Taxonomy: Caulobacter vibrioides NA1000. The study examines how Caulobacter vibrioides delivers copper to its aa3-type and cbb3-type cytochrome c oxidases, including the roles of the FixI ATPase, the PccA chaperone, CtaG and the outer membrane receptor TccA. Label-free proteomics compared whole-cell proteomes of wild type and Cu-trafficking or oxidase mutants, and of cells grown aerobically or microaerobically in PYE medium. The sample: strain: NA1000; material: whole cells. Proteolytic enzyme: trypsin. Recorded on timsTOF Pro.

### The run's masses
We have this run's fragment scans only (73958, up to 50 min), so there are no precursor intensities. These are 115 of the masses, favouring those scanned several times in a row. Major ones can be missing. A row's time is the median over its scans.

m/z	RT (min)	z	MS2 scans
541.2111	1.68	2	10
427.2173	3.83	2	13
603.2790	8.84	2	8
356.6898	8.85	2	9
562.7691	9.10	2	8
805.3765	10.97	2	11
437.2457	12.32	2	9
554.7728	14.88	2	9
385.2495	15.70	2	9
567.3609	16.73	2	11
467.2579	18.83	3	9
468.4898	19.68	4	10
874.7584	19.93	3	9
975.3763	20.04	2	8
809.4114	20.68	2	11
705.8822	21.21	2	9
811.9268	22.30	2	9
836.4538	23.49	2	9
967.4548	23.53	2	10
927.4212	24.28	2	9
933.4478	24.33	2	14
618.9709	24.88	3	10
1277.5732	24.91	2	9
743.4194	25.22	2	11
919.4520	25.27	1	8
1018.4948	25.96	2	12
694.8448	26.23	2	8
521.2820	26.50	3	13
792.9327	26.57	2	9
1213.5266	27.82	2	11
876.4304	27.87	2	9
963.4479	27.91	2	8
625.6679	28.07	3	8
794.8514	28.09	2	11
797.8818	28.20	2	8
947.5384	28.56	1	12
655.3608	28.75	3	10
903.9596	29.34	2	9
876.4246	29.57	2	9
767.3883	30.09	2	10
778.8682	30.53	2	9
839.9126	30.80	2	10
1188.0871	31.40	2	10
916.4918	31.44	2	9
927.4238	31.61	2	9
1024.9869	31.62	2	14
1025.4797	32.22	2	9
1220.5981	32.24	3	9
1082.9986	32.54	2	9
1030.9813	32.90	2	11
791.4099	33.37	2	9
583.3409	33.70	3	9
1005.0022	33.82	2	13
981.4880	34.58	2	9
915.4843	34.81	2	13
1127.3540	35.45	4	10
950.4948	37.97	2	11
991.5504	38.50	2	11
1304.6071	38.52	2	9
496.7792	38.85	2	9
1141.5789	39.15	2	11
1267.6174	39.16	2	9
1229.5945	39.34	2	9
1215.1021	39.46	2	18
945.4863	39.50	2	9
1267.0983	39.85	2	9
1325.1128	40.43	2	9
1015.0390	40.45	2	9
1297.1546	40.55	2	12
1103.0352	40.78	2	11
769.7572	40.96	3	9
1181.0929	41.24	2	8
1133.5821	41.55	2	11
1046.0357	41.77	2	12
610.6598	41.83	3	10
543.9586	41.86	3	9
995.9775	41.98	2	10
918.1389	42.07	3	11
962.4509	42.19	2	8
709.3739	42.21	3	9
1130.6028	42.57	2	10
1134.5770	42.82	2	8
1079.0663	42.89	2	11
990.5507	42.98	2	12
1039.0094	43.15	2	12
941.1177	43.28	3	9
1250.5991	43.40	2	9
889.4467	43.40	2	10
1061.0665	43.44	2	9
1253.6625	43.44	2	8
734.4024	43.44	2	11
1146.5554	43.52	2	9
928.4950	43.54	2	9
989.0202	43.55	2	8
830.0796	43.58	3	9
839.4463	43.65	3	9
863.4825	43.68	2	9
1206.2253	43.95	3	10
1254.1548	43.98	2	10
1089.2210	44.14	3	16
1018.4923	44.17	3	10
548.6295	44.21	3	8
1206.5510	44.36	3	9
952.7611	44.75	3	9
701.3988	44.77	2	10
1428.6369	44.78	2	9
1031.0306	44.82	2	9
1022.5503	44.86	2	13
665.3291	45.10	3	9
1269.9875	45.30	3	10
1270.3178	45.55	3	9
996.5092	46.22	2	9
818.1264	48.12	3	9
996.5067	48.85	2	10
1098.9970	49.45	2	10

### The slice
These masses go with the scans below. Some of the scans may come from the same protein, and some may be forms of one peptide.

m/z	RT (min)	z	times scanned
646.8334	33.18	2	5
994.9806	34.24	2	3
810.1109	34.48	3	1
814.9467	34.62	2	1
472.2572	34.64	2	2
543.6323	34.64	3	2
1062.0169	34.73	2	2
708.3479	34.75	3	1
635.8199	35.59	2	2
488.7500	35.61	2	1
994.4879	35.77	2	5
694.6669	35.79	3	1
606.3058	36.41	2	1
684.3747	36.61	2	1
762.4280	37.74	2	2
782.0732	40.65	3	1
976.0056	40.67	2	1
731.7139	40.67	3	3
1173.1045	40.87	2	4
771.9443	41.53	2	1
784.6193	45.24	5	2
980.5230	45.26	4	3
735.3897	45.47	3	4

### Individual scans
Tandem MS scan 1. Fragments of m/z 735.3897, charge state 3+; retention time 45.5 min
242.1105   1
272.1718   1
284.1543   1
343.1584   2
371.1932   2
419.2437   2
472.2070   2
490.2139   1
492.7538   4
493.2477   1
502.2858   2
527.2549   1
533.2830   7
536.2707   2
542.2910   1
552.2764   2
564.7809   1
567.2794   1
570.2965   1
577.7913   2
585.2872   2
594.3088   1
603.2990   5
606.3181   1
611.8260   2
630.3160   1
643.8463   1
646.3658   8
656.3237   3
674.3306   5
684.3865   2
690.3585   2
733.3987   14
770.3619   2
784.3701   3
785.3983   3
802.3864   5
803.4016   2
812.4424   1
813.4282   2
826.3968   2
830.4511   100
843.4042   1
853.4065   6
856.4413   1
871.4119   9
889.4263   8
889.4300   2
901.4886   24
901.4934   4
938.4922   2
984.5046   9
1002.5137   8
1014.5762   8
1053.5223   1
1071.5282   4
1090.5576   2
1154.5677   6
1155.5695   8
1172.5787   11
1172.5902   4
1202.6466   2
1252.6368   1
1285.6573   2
Peptide call: TGTTELAQSLSTLAPSINFPR
Conf.: 0.99
From: TonB-dependent outer membrane receptor (CCNA_01738, A0A0H3C848)
Assignments:
b3-H2O: 242.1105
y2: 272.1718
b4-H2O: 343.1584
y3: 419.2437
b5-H2O: 472.2070
b5: 490.2139
y4: 533.2830
b6-H2O: 585.2872
b6: 603.2990
y5: 646.3658
b7-H2O: 656.3237
b7: 674.3306
y6: 733.3987
b8: 802.3864
y7-H2O: 812.4424
y7-NH3: 813.4282
y7: 830.4511
b9-H2O: 871.4119
b9: 889.4263
y8: 901.4886
b10-H2O: 984.5046
b10: 1002.5137
y9: 1014.5762
b11-H2O: 1071.5282
b12-H2O: 1172.5787
y11: 1202.6466
b13-H2O: 1285.6573

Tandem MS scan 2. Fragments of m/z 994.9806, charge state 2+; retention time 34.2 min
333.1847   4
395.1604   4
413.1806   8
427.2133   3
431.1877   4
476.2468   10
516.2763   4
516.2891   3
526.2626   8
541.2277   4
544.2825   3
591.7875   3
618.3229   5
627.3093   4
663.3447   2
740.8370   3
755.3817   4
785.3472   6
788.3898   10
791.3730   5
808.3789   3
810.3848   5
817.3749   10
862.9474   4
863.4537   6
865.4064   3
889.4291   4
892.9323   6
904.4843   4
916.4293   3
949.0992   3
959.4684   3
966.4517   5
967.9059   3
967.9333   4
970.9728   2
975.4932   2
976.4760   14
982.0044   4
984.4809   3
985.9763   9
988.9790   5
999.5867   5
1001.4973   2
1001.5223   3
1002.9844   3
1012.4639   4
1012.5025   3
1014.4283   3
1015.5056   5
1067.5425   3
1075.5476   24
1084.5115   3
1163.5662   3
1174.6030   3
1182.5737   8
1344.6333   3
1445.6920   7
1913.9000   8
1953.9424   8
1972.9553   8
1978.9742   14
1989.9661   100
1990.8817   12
Peptide call: SGGGATITYGGYN(+0.98)TLVETAR
Conf.: 0.85
Alternative assignments: anything else, probability 0.15
From: TonB-dependent outer membrane receptor (CCNA_01738, A0A0H3C848)
Assignments:
b6-H2O: 413.1806
b6: 431.1877
y4: 476.2468
a7: 516.2763
b7-H2O: 526.2626
b7: 544.2825
b8-H2O: 627.3093
b9: 808.3789
b10: 865.4064
y8: 904.4843
parent-H2O++: 985.9763
y9: 1067.5425
y11-H2O: 1163.5662
y12: 1344.6333
y13: 1445.6920

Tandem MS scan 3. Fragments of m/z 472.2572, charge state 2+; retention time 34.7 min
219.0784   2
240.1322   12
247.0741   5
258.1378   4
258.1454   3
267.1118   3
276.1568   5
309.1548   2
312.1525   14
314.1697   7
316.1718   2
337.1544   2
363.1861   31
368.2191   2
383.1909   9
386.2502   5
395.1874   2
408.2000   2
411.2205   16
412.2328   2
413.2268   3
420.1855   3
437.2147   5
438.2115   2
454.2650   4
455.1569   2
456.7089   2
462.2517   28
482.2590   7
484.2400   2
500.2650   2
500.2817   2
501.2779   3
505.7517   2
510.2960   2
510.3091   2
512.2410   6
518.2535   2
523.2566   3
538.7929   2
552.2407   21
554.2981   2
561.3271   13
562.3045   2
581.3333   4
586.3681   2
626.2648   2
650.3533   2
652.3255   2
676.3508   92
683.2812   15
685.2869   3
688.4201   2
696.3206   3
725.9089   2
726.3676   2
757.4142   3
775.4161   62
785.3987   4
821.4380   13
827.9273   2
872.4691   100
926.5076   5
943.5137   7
Peptide call: APVDVVSEK
Conf.: 0.99
From: TonB-dependent outer membrane receptor (CCNA_01738, A0A0H3C848)
Assignments:
y2-H2O: 258.1454
y2: 276.1568
internal PVD: 312.1525
internal VDV: 314.1697
y3: 363.1861
b4: 383.1909
internal PVDV: 411.2205
a5: 454.2650
y4: 462.2517
b5: 482.2590
y5: 561.3271
b6: 581.3333
b7-H2O: 650.3533
y6: 676.3508
y7-H2O: 757.4142
y7: 775.4161
y8: 872.4691

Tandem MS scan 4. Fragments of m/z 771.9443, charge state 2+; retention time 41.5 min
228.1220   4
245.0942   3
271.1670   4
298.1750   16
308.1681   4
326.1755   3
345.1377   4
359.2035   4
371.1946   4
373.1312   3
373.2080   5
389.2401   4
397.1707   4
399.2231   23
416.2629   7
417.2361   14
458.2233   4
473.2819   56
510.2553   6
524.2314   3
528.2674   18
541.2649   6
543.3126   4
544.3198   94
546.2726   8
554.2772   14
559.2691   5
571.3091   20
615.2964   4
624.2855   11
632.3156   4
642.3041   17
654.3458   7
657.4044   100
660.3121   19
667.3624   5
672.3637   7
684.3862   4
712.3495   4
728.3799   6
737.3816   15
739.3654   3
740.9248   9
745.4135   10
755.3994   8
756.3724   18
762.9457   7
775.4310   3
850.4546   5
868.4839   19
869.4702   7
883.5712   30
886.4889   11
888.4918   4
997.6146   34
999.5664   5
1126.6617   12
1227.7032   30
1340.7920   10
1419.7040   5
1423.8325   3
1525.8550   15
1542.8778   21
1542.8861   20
Peptide call: TTLTENILLAGGAIR
Conf.: 0.99
From: Peptide chain release factor 3 (prfC, A0A0H3C769)
Assignments:
b3-H2O: 298.1750
internal TEN: 345.1377
a4: 389.2401
b4-H2O: 399.2231
y4: 416.2629
b4: 417.2361
internal LTEN: 458.2233
y5: 473.2819
b5-H2O: 528.2674
y6: 544.3198
b5: 546.2726
b6-H2O: 642.3041
y7: 657.4044
b6: 660.3121
b7-H2O: 755.3994
b7-NH3: 756.3724
parent-H2O++: 762.9457
b8-H2O: 868.4839
b8-NH3: 869.4702
y9: 883.5712
b8: 886.4889
y10: 997.6146
b9: 999.5664
y11: 1126.6617
y12: 1227.7032
y13: 1340.7920
y14-H2O: 1423.8325
parent: 1542.8861

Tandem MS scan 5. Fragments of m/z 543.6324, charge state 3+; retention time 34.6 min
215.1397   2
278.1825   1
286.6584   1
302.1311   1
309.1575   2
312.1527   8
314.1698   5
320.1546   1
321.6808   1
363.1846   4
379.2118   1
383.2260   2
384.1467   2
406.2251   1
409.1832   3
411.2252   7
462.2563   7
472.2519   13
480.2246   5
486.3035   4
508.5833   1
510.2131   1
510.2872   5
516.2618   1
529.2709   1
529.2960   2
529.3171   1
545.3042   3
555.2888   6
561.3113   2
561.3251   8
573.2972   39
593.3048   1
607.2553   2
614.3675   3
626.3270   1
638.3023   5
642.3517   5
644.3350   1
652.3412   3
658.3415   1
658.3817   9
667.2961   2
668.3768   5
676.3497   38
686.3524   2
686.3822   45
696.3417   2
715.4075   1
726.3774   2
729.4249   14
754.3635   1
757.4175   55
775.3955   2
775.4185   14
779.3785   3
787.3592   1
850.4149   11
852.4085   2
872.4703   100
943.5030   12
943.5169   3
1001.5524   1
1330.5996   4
Against scan 3, the neutral mass is about 685.38 Da heavier. The peaks in common include scan 3's y3, y4, y5, y6, y7 and y8.
Peptide call: SRLDTLAPVDVVSEK
Conf.: 0.99
From: TonB-dependent outer membrane receptor (CCNA_01738, A0A0H3C848)
Assignments:
internal TL: 215.1397
internal PVD: 312.1527
internal VDV: 314.1698
y3: 363.1846
b7++: 379.2118
internal TLAP: 383.2260
internal PVDV: 411.2252
y4: 462.2563
b4: 472.2519
internal PVDVV: 510.2872
a5: 545.3042
b5-H2O: 555.2888
y5: 561.3251
b5: 573.2972
y6-H2O: 658.3415
b6-H2O: 668.3768
y6: 676.3497
b6: 686.3822
a7: 729.4249
b7: 757.4175
y7: 775.4185
y8: 872.4703
y9: 943.5030
Likely interfering peptide: AAHEAWLPGYMSAPK/3 at m/z 543.60, with b4 409.1832, y6 696.3417, b7 779.3785, y8 850.4149

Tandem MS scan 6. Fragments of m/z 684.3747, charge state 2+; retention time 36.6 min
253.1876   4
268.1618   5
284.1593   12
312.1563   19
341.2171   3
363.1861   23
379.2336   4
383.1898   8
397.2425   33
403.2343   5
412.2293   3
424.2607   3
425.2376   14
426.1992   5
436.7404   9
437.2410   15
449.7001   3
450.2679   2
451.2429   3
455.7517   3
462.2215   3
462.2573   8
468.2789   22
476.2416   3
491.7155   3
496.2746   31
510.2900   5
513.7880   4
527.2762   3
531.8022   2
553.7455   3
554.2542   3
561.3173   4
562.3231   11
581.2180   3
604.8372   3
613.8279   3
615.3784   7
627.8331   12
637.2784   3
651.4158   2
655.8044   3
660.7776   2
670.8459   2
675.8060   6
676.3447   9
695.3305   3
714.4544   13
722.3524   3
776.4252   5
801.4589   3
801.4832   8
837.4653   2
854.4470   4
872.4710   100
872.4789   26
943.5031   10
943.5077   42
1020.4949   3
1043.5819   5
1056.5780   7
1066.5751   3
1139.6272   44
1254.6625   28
Relative to scan 5, this peptide measures about 261.14 Da lighter. Recurring here: scan 5's y3, y4, y5, y6, y8 and y9. Moved by the same mass: scan 5's b5 to 312.1563 (b3 here), b6 to 425.2376 (b4 here), b7 to 496.2746 (b5 here).
Peptide call: LDT(-18.01)LAPVDVVSEK
Conf.: 0.85
Alternative assignments: anything else, probability 0.15
From: TonB-dependent outer membrane receptor (CCNA_01738, A0A0H3C848)
Assignments:
a3: 284.1593
b3: 312.1563
y3: 363.1861
internal DT(-18.01)LA: 383.1898
a4: 397.2425
b4: 425.2376
y8++: 436.7404
y4: 462.2573
a5: 468.2789
b5: 496.2746
internal PVDVV: 510.2900
y5: 561.3173
y12++: 627.8331
y6: 676.3447
y8-H2O: 854.4470
y8: 872.4710
y9: 943.5077
y10: 1056.5780
y11: 1139.6272
y12: 1254.6625

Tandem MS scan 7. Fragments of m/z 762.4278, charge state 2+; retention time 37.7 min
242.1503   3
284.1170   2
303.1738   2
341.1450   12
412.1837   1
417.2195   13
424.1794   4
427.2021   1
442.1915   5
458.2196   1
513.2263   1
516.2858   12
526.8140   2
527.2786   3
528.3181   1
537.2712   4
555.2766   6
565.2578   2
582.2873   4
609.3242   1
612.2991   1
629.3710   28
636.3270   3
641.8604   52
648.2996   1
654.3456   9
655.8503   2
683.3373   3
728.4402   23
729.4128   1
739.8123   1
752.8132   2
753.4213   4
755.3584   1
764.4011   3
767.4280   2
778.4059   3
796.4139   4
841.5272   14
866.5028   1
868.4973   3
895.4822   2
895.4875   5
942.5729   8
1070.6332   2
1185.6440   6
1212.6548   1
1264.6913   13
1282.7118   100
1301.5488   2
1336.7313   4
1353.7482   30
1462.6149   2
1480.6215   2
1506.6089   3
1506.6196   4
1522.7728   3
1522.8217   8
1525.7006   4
Peptide call: GLAPDQTLVLVNGAR
Conf.: 0.99
From: TonB-dependent outer membrane receptor (CCNA_01738, A0A0H3C848)
Assignments:
b3: 242.1503
y3: 303.1738
internal PDQ: 341.1450
internal APDQ: 412.1837
y4: 417.2195
internal PDQT: 442.1915
y5: 516.2858
y10-H2O++: 526.8140
internal PDQTL: 555.2766
b6-NH3: 565.2578
b6: 582.2873
y6: 629.3710
y12++: 641.8604
internal PDQTLV: 654.3456
b7: 683.3373
y7: 728.4402
parent-H2O++: 753.4213
b8-H2O: 778.4059
b8: 796.4139
y8: 841.5272
b9: 895.4875
y9: 942.5729
y10: 1070.6332
y11: 1185.6440
y12-H2O: 1264.6913
y12: 1282.7118
y13-NH3: 1336.7313
y13: 1353.7482

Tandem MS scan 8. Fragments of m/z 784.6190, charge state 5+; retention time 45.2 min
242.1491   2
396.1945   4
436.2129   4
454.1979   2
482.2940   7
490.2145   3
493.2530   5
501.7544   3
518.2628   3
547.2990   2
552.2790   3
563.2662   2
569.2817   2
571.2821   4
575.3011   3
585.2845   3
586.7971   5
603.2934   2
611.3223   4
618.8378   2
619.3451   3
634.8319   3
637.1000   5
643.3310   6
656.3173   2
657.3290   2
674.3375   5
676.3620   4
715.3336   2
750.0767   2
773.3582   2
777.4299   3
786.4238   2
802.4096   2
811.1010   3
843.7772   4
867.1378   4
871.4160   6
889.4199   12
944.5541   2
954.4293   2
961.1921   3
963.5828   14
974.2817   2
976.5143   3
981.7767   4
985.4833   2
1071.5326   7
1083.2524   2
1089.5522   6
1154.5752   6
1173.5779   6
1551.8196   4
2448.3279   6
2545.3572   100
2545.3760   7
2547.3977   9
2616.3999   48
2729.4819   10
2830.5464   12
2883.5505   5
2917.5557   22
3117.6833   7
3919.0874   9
Against scan 1, this peptide measures about 1714.91 Da heavier. Shared peaks include scan 1's b5, b6, b7 and b9. Shifted by that mass: scan 1's y6 to 2448.3279 (y22 here), y7 to 2545.3572 (y23 here), y8 to 2616.3999 (y24 here), y9 to 2729.4819 (y25 here), y11 to 2917.5557 (y27 here).
Peptide call: TGTTELAQSLSTLAPSINFPRPAITDGTDHIRPATLR
Conf.: 0.90
From: TonB-dependent outer membrane receptor (CCNA_01738, A0A0H3C848)
Assignments:
y8++: 482.2940
b5: 490.2145
a6: 575.3011
b6-H2O: 585.2845
b6: 603.2934
y11++: 618.8378
b7-H2O: 656.3173
b7: 674.3375
y12++: 676.3620
y20+++: 750.0767
b8: 802.4096
b9-H2O: 871.4160
b9: 889.4199
y8: 963.5828
b10-NH3: 985.4833
b11-H2O: 1071.5326
b11: 1089.5522
b12-NH3: 1173.5779
y22: 2448.3279
y23: 2545.3572
y24: 2616.3999
y25: 2729.4819
y26: 2830.5464
y27: 2917.5557
y29: 3117.6833
parent: 3919.0874

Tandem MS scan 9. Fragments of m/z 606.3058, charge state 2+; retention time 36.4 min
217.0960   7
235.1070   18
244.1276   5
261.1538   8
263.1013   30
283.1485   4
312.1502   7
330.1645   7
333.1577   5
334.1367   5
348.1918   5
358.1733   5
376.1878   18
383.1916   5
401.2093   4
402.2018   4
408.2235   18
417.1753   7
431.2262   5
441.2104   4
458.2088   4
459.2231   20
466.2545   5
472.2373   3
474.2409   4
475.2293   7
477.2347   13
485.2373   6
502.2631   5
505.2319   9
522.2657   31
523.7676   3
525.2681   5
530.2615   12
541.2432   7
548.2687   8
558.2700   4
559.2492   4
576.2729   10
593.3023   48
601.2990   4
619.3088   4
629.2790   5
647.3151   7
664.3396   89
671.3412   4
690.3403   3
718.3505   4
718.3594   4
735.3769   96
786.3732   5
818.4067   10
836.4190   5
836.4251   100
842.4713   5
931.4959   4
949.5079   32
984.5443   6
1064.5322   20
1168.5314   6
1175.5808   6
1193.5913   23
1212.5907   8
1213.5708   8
Peptide call: FDLTAAANFNK
Conf.: 0.99
From: TonB-dependent outer membrane receptor (CCNA_01738, A0A0H3C848)
Assignments:
a2: 235.1070
y2-NH3: 244.1276
y2: 261.1538
b2: 263.1013
internal DLT: 330.1645
internal ANF: 333.1577
a3: 348.1918
b3-H2O: 358.1733
b3: 376.1878
y3: 408.2235
b4-H2O: 459.2231
y9-H2O++: 466.2545
b4: 477.2347
y4-NH3: 505.2319
y4: 522.2657
y10-H2O++: 523.7676
b5-H2O: 530.2615
b5: 548.2687
y5-NH3: 576.2729
y5: 593.3023
b6-H2O: 601.2990
b6: 619.3088
y6-NH3: 647.3151
y6: 664.3396
b7: 690.3403
y7-NH3: 718.3505
y7: 735.3769
b8-H2O: 786.3732
y8-H2O: 818.4067
y8: 836.4251
y9-H2O: 931.4959
y9: 949.5079
y10: 1064.5322

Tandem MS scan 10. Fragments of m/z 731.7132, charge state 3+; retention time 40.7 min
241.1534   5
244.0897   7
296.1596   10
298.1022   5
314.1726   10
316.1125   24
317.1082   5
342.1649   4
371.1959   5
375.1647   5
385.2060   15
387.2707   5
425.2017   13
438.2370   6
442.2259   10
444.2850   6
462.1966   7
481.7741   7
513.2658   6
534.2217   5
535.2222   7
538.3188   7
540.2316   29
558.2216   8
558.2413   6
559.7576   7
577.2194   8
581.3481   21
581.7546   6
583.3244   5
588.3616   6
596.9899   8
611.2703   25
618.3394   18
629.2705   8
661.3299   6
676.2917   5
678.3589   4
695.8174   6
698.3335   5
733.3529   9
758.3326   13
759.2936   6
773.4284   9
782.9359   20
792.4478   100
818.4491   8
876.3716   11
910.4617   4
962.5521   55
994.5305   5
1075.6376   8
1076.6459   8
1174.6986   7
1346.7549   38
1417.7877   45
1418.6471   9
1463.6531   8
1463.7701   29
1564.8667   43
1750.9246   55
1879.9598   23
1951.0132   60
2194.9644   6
Peptide call: ELAEDAFAGDVIGIPNHGVLR
Conf.: 0.99
From: Peptide chain release factor 3 (prfC, A0A0H3C769)
Assignments:
b3-H2O: 296.1596
internal AED-H2O: 298.1022
b3: 314.1726
internal AED: 316.1125
internal GDVI: 385.2060
y3: 387.2707
b4-H2O: 425.2017
y4: 444.2850
y9++: 481.7741
y10++: 538.3188
b5-H2O: 540.2316
b5: 558.2413
y5: 581.3481
b6-H2O: 611.2703
internal PNHGVL: 618.3394
b6: 629.2705
y6-NH3: 678.3589
b7-H2O: 758.3326
y15++: 782.9359
y7: 792.4478
y16++: 818.4491
y9: 962.5521
y10: 1075.6376
y10 isotope: 1076.6459
y11: 1174.6986
y13: 1346.7549
y14: 1417.7877
y15: 1564.8667
y17: 1750.9246
y18: 1879.9598
y19: 1951.0132

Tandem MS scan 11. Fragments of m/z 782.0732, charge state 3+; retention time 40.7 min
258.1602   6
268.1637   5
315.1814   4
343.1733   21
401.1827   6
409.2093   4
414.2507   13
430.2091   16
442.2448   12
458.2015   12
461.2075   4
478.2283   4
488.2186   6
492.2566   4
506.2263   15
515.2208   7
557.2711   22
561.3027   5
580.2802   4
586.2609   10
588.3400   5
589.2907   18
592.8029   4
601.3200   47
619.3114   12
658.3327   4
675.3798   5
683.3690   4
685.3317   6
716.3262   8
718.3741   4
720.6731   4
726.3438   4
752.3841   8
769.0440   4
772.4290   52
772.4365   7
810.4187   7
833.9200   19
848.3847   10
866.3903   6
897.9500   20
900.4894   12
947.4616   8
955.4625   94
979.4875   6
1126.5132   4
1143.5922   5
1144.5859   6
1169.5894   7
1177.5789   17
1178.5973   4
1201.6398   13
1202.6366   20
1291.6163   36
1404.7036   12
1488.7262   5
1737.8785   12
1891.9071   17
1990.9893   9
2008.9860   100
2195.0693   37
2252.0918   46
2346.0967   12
Peptide call: GPITTAAAGAQGFPGFQPSNVLSR
Conf.: 0.90
From: TonB-dependent outer membrane receptor (CCNA_01738, A0A0H3C848)
Assignments:
b3: 268.1637
y5: 588.3400
y11-NH3++: 592.8029
y11++: 601.3200
y6: 675.3798
b8: 683.3690
y7: 772.4290
y8: 900.4894
b12-NH3: 979.4875
b13: 1143.5922
b13 isotope: 1144.5859
y11: 1201.6398

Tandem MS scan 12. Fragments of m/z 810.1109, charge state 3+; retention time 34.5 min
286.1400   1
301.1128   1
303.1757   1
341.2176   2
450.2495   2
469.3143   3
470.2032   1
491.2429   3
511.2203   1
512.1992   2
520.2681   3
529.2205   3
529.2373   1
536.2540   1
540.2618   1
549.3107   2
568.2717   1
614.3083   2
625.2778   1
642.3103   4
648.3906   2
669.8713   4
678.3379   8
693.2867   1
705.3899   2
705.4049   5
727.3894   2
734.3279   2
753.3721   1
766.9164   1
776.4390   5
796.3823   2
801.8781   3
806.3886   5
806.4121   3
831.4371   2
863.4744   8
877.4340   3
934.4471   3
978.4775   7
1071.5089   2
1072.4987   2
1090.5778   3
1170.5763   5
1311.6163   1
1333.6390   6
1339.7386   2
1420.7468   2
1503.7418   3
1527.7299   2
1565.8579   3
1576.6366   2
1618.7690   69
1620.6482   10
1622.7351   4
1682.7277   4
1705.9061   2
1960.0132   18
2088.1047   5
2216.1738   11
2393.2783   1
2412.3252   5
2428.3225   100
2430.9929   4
Peptide call: VLGAKPLEAEKSDNLSAGVVFQR
Conf.: 0.99
From: TonB-dependent outer membrane receptor (CCNA_01738, A0A0H3C848)
Assignments:
y2: 303.1757
b4: 341.2176
y3: 450.2495
b5: 469.3143
y4: 549.3107
y5: 648.3906
b13++: 669.8713
y6: 705.4049
y7: 776.4390
y8: 863.4744
y13: 1420.7468
b15: 1565.8579
b17-H2O: 1705.9061
y18: 1960.0132
y19: 2088.1047
y21: 2216.1738
parent: 2428.3225

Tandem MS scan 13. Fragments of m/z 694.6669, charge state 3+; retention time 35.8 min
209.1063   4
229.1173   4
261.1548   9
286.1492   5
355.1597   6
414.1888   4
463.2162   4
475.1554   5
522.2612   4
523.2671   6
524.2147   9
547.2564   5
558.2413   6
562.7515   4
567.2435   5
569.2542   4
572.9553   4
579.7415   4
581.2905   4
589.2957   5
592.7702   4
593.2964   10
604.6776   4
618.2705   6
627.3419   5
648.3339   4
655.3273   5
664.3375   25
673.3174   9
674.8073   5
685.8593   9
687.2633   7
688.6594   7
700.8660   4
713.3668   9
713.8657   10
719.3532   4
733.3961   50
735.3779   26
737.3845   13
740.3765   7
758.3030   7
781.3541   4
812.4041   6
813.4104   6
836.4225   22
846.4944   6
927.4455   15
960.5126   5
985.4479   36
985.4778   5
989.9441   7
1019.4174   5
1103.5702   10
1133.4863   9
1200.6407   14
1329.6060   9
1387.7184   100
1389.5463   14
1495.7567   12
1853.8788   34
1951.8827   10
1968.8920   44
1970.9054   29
Compared with scan 9, this peptide measures about 870.38 Da heavier. Recurring here: that scan's y2, y4, y5, y6, y7 and y8. Moved by the same mass: that scan's b2 to 1133.4863 (b10 here).
Peptide call: IDDDQAGRFDLTAAANFNK
Conf.: 0.99
From: TonB-dependent outer membrane receptor (CCNA_01738, A0A0H3C848)
Assignments:
b2: 229.1173
y2: 261.1548
y4: 522.2612
b10-H2O++: 558.2413
b10++: 567.2435
y5: 593.2964
y6: 664.3375
parent-H2O+++: 688.6594
y7: 735.3779
y15++: 812.4041
y8: 836.4225
y17++: 927.4455
b10: 1133.4863
b12-H2O: 1329.6060
y14: 1495.7567
y17: 1853.8788
y18-NH3: 1951.8827
y18: 1968.8920

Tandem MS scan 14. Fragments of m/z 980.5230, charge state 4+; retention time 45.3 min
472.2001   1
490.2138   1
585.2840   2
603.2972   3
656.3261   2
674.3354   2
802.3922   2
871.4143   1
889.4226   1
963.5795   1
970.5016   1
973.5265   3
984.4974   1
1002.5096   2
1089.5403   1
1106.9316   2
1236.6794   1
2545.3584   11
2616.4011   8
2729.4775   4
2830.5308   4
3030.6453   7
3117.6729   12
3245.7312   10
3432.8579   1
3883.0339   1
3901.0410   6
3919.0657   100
Same neutral mass as scan 8, at another charge and at about the same time. The peaks in common include scan 8's b9, b11, y8, y23, y24, y25, y26 and y29.
Peptide call: TGTTELAQSLSTLAPSINFPRPAITDGTDHIRPATLR
Conf.: 0.90
From: TonB-dependent outer membrane receptor (CCNA_01738, A0A0H3C848)
Assignments:
b5-H2O: 472.2001
b5: 490.2138
b6-H2O: 585.2840
b6: 603.2972
b7-H2O: 656.3261
b7: 674.3354
b8: 802.3922
b9-H2O: 871.4143
b9: 889.4226
y8: 963.5795
b10-H2O: 984.4974
b10: 1002.5096
b11: 1089.5403
y11: 1236.6794
y23: 2545.3584
y24: 2616.4011
y25: 2729.4775
y26: 2830.5308
y28: 3030.6453
y29: 3117.6729
y30: 3245.7312
parent: 3919.0657

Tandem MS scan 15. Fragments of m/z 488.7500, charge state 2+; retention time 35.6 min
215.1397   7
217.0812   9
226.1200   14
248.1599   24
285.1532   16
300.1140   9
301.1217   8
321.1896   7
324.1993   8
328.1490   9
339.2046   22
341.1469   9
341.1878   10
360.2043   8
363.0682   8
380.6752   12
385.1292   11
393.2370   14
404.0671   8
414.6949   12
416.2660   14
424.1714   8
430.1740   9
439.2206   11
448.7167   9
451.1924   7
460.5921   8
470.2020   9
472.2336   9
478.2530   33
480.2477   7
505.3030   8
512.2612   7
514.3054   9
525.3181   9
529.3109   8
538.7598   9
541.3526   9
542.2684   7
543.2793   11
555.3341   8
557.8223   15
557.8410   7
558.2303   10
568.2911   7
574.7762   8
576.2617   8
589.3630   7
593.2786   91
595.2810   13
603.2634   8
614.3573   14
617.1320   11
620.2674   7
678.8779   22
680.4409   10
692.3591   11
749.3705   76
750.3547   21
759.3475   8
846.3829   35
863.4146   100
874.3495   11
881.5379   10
Peptide call: LNGVDTETK
Conf.: 0.99
From: TonB-dependent outer membrane receptor (CCNA_01738, A0A0H3C848)
Assignments:
internal DT: 217.0812
y2: 248.1599
b3: 285.1532
y4: 478.2530
y5-NH3: 576.2617
y5: 593.2786
y6: 692.3591
y7: 749.3705
y8-NH3: 846.3829
y8: 863.4146

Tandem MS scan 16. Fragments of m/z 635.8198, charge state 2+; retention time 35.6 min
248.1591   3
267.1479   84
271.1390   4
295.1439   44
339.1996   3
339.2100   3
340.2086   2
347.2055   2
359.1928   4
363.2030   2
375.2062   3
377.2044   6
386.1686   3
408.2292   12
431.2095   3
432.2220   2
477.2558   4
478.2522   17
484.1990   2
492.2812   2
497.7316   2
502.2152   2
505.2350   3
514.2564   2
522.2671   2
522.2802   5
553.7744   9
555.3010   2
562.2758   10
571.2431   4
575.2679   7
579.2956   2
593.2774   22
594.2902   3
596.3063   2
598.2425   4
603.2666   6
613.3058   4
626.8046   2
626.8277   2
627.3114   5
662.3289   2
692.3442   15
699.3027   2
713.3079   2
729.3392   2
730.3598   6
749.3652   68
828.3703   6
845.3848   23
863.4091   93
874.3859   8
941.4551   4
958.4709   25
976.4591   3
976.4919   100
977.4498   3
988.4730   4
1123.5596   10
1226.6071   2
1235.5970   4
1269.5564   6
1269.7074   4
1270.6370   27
Compared with scan 15, the neutral mass is about 294.14 Da heavier. Shared peaks include scan 15's y2, y4, y5, y6, y7 and y8. Shifted by that mass: scan 15's b3 to 579.2956 (b5 here).
Peptide call: FFLNGVDTETK
Conf.: 0.99
From: TonB-dependent outer membrane receptor (CCNA_01738, A0A0H3C848)
Assignments:
y2: 248.1591
a2: 267.1479
internal NGV: 271.1390
b2: 295.1439
y3-H2O: 359.1928
y3: 377.2044
internal NGVD: 386.1686
b3: 408.2292
internal FLNG: 432.2220
y4: 478.2522
b4-NH3: 505.2350
b4: 522.2671
y10-NH3++: 553.7744
y10++: 562.2758
y5-H2O: 575.2679
b5: 579.2956
y5: 593.2774
parent-H2O++: 626.8046
parent-NH3++: 627.3114
y6: 692.3442
y7: 749.3652
y8-H2O: 845.3848
y8: 863.4091
y9-H2O: 958.4709
y9: 976.4919
y10: 1123.5596
parent: 1270.6370

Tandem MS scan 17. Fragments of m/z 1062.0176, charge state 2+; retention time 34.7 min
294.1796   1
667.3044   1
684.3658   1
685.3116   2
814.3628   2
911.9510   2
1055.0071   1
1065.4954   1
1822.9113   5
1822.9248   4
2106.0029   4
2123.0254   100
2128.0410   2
Peptide call: NGEPTSVEPGDKEVSGFVFK
Conf.: 0.90
From: Peptide chain release factor 3 (prfC, A0A0H3C769)
Assignments:
y2: 294.1796
b7-H2O: 667.3044
y6: 684.3658
b7: 685.3116
b8: 814.3628
y17++: 911.9510
y17: 1822.9248
parent: 2123.0254

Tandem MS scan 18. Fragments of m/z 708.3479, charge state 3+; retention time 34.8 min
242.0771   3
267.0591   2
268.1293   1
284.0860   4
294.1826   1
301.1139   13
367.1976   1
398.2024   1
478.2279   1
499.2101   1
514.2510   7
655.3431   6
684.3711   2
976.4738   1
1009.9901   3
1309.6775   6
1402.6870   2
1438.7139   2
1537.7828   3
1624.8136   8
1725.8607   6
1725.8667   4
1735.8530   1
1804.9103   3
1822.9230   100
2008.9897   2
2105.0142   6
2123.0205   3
The same neutral mass as scan 17, at another charge and at about the same time. Recurring here: that scan's y2, y6 and y17.
Peptide call: NGEPTSVEPGDKEVSGFVFK
Conf.: 0.99
From: Peptide chain release factor 3 (prfC, A0A0H3C769)
Assignments:
b3-NH3: 284.0860
y2: 294.1826
b3: 301.1139
internal PGDK: 398.2024
b5: 499.2101
internal PTSVE: 514.2510
y12++: 655.3431
y6: 684.3711
y18++: 976.4738
y12: 1309.6775
y13: 1438.7139
y14: 1537.7828
y15: 1624.8136
y16: 1725.8667
y17-H2O: 1804.9103
y17: 1822.9230
y19: 2008.9897
parent: 2123.0205

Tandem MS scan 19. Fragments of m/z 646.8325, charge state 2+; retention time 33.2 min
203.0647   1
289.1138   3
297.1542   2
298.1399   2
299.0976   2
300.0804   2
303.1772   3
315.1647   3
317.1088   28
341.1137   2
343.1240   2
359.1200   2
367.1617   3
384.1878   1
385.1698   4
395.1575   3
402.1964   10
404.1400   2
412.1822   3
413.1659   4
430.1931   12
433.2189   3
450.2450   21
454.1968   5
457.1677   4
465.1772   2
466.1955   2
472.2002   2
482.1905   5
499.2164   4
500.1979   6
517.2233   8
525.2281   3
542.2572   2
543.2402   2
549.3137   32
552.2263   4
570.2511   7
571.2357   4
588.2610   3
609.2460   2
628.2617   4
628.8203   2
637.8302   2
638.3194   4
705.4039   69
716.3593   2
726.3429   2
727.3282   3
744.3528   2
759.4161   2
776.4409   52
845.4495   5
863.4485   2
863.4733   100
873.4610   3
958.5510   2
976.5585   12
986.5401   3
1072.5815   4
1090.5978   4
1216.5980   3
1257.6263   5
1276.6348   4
Compared with scan 12, the neutral mass is about 1135.66 Da lighter. Shared peaks include scan 12's y2, y3, y4, y6, y7 and y8. Shifted by that mass: scan 12's b15 to 430.1931 (b4 here).
Peptide call: SDNLSAGVVFQR
Conf.: 0.99
From: TonB-dependent outer membrane receptor (CCNA_01738, A0A0H3C848)
Assignments:
b2: 203.0647
a3: 289.1138
internal NLS-H2O: 297.1542
b3-H2O: 299.0976
b3-NH3: 300.0804
y2: 303.1772
internal NLS: 315.1647
b3: 317.1088
a4: 402.1964
b4-H2O: 412.1822
b4-NH3: 413.1659
b4: 430.1931
y3-NH3: 433.2189
y3: 450.2450
b5-H2O: 499.2164
b5-NH3: 500.1979
b5: 517.2233
y4: 549.3137
b6-H2O: 570.2511
b6-NH3: 571.2357
b6: 588.2610
b7-NH3: 628.2617
parent-H2O++: 637.8302
parent-NH3++: 638.3194
y6: 705.4039
a8: 716.3593
b8-H2O: 726.3429
b8-NH3: 727.3282
b8: 744.3528
y7-NH3: 759.4161
y7: 776.4409
y8: 863.4733
y9-H2O: 958.5510
y9: 976.5585
y10-H2O: 1072.5815
y10: 1090.5978

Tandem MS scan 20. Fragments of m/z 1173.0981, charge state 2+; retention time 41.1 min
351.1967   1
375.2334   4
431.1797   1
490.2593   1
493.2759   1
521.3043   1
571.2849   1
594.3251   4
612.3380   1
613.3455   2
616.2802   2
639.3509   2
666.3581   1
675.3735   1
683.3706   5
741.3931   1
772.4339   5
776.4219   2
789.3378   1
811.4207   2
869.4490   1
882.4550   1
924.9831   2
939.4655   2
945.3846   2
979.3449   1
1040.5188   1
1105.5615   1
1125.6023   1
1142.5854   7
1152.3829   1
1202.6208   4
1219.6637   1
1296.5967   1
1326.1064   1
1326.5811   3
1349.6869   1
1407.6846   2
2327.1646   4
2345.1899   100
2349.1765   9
Compared with scan 11, this peptide measures about 0.98 Da heavier. Shared peaks include scan 11's b8, y6 and y7. Shifted by that mass: that scan's y11 to 1202.6208.
Peptide call: GPITTAAAGAQGFPGFQ(+0.98)PSNVLSR
Conf.: 0.85
Alternative assignments: anything else, probability 0.15
From: TonB-dependent outer membrane receptor (CCNA_01738, A0A0H3C848)
Assignments:
b4-H2O: 351.1967
y3: 375.2334
b7-H2O: 594.3251
b7: 612.3380
y6: 675.3735
b8: 683.3706
y7: 772.4339
b10: 811.4207
y10: 1105.5615
y11: 1202.6208
y12: 1349.6869
parent: 2345.1899

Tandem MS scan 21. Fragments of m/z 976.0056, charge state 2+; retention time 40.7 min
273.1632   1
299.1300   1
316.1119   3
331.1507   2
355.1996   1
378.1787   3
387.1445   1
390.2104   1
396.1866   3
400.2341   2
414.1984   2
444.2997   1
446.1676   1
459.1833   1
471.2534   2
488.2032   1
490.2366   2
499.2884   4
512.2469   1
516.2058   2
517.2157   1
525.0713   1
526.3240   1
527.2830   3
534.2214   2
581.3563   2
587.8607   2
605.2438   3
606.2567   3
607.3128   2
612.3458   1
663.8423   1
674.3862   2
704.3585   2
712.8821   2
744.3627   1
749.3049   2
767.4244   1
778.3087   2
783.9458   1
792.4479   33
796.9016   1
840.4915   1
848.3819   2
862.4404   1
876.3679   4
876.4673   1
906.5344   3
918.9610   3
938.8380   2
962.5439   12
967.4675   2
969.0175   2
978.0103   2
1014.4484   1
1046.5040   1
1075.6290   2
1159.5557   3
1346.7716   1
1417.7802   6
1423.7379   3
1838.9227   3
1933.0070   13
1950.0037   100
Against scan 10, the neutral mass is about 242.12 Da lighter. Shared peaks include scan 10's y5, y7, y9, y10, y13 and y14. Moved by the same mass: that scan's b5 to 316.1119 (b3 here), b6 to 387.1445 (b4 here).
Peptide call: AEDAFAGDVIGIPNHGVLR
Conf.: 0.99
From: Peptide chain release factor 3 (prfC, A0A0H3C769)
Assignments:
b3: 316.1119
b4: 387.1445
y4: 444.2997
b5-H2O: 516.2058
b5: 534.2214
y5: 581.3563
y11++: 587.8607
b6: 605.2438
y7: 792.4479
b9: 876.3679
y9: 962.5439
parent-NH3++: 967.4675
y10: 1075.6290
b12: 1159.5557
y13: 1346.7716
y14: 1417.7802

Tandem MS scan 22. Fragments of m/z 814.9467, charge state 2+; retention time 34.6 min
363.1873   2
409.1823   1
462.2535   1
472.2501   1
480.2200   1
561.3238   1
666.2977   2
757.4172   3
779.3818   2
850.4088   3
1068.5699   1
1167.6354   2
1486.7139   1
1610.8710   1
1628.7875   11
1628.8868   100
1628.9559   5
The same neutral mass as scan 5, in a different charge state and at about the same time. Recurring here: scan 5's b4, b7, y3, y4 and y5.
Peptide call: SRLDTLAPVDVVSEK
Conf.: 0.90
From: TonB-dependent outer membrane receptor (CCNA_01738, A0A0H3C848)
Assignments:
y3: 363.1873
y4: 462.2535
b4: 472.2501
y5: 561.3238
b7: 757.4172
b10: 1068.5699
b11: 1167.6354
parent: 1628.8868
Likely interfering peptide: AAHEAWLPGYMSAPK/2 at m/z 814.90, with b4 409.1823, b5 480.2200, b6 666.2977, b7 779.3818, y8 850.4088, y13 1486.7139

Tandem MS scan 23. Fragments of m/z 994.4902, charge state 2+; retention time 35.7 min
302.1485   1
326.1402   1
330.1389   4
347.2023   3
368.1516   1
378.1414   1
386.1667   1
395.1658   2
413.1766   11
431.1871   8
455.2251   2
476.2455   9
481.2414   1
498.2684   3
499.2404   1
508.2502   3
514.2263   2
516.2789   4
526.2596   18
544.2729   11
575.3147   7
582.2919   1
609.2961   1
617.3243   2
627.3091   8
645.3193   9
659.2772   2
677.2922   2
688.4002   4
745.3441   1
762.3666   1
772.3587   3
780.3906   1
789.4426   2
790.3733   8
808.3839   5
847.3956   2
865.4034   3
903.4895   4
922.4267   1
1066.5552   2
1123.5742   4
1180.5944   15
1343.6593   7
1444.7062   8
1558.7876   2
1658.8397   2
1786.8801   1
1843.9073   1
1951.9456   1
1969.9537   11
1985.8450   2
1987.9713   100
Compared with scan 2, the neutral mass is about 0.98 Da lighter. Shared peaks include that scan's b6, b7, b9, b10 and y4. Shifted by that mass: that scan's y8 to 903.4895, y9 to 1066.5552, y12 to 1343.6593, y13 to 1444.7062.
Peptide call: SGGGATITYGGYNTLVETAR
Conf.: 0.99
From: TonB-dependent outer membrane receptor (CCNA_01738, A0A0H3C848)
Assignments:
a5: 302.1485
b5: 330.1389
y3: 347.2023
b6-H2O: 413.1766
b6: 431.1871
y4: 476.2455
a7: 516.2789
b7-H2O: 526.2596
b7: 544.2729
y5: 575.3147
y11-NH3++: 582.2919
a8: 617.3243
b8-H2O: 627.3091
b8: 645.3193
y6: 688.4002
a9: 780.3906
y7: 789.4426
b9-H2O: 790.3733
b9: 808.3839
b10-H2O: 847.3956
b10: 865.4034
y8: 903.4895
b11: 922.4267
y9: 1066.5552
y10: 1123.5742
y11: 1180.5944
y12: 1343.6593
y13: 1444.7062
y15: 1658.8397
y18: 1843.9073
parent: 1987.9713

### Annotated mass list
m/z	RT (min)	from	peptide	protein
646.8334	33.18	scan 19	SDNLSAGVVFQR	TonB-dependent outer membrane receptor (A0A0H3C848)
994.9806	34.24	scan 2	SGGGATITYGGYN(+0.98)TLVETAR	TonB-dependent outer membrane receptor (A0A0H3C848)
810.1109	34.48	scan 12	VLGAKPLEAEKSDNLSAGVVFQR	TonB-dependent outer membrane receptor (A0A0H3C848)
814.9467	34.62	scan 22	SRLDTLAPVDVVSEK	TonB-dependent outer membrane receptor (A0A0H3C848)
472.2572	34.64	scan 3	APVDVVSEK	TonB-dependent outer membrane receptor (A0A0H3C848)
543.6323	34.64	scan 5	SRLDTLAPVDVVSEK	TonB-dependent outer membrane receptor (A0A0H3C848)
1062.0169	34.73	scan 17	NGEPTSVEPGDKEVSGFVFK	prfC
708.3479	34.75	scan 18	NGEPTSVEPGDKEVSGFVFK	prfC
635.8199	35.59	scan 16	FFLNGVDTETK	TonB-dependent outer membrane receptor (A0A0H3C848)
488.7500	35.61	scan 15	LNGVDTETK	TonB-dependent outer membrane receptor (A0A0H3C848)
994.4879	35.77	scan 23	SGGGATITYGGYNTLVETAR	TonB-dependent outer membrane receptor (A0A0H3C848)
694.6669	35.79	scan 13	IDDDQAGRFDLTAAANFNK	TonB-dependent outer membrane receptor (A0A0H3C848)
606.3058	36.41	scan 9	FDLTAAANFNK	TonB-dependent outer membrane receptor (A0A0H3C848)
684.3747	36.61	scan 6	LDT(-18.01)LAPVDVVSEK	TonB-dependent outer membrane receptor (A0A0H3C848)
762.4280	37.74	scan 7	GLAPDQTLVLVNGAR	TonB-dependent outer membrane receptor (A0A0H3C848)
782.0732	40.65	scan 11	GPITTAAAGAQGFPGFQPSNVLSR	TonB-dependent outer membrane receptor (A0A0H3C848)
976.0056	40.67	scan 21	AEDAFAGDVIGIPNHGVLR	prfC
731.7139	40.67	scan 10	ELAEDAFAGDVIGIPNHGVLR	prfC
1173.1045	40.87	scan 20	GPITTAAAGAQGFPGFQ(+0.98)PSNVLSR	TonB-dependent outer membrane receptor (A0A0H3C848)
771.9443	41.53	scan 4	TTLTENILLAGGAIR	prfC
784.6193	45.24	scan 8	TGTTELAQSLSTLAPSINFPRPAITDGTDHIRPATLR	TonB-dependent outer membrane receptor (A0A0H3C848)
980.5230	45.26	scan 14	TGTTELAQSLSTLAPSINFPRPAITDGTDHIRPATLR	TonB-dependent outer membrane receptor (A0A0H3C848)
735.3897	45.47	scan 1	TGTTELAQSLSTLAPSINFPR	TonB-dependent outer membrane receptor (A0A0H3C848)

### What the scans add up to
- Scans 1, 2, 3, 5, 6, 7, 8, 9, 11, 12, 13, 14, 15, 16, 19, 20, 22 and 23: 14 peptides of TonB-dependent outer membrane receptor (CCNA_01738, A0A0H3C848). These scans cover residues 47-61, 66-117, 179-198, 428-451, 553-575, 626-636 and 646-664 of its 809 residues.
- Scans 4, 10, 17, 18 and 21: 4 peptides of Peptide chain release factor 3 (prfC, A0A0H3C769). These scans cover residues 26-40, 288-307 and 359-379 of its 534 residues.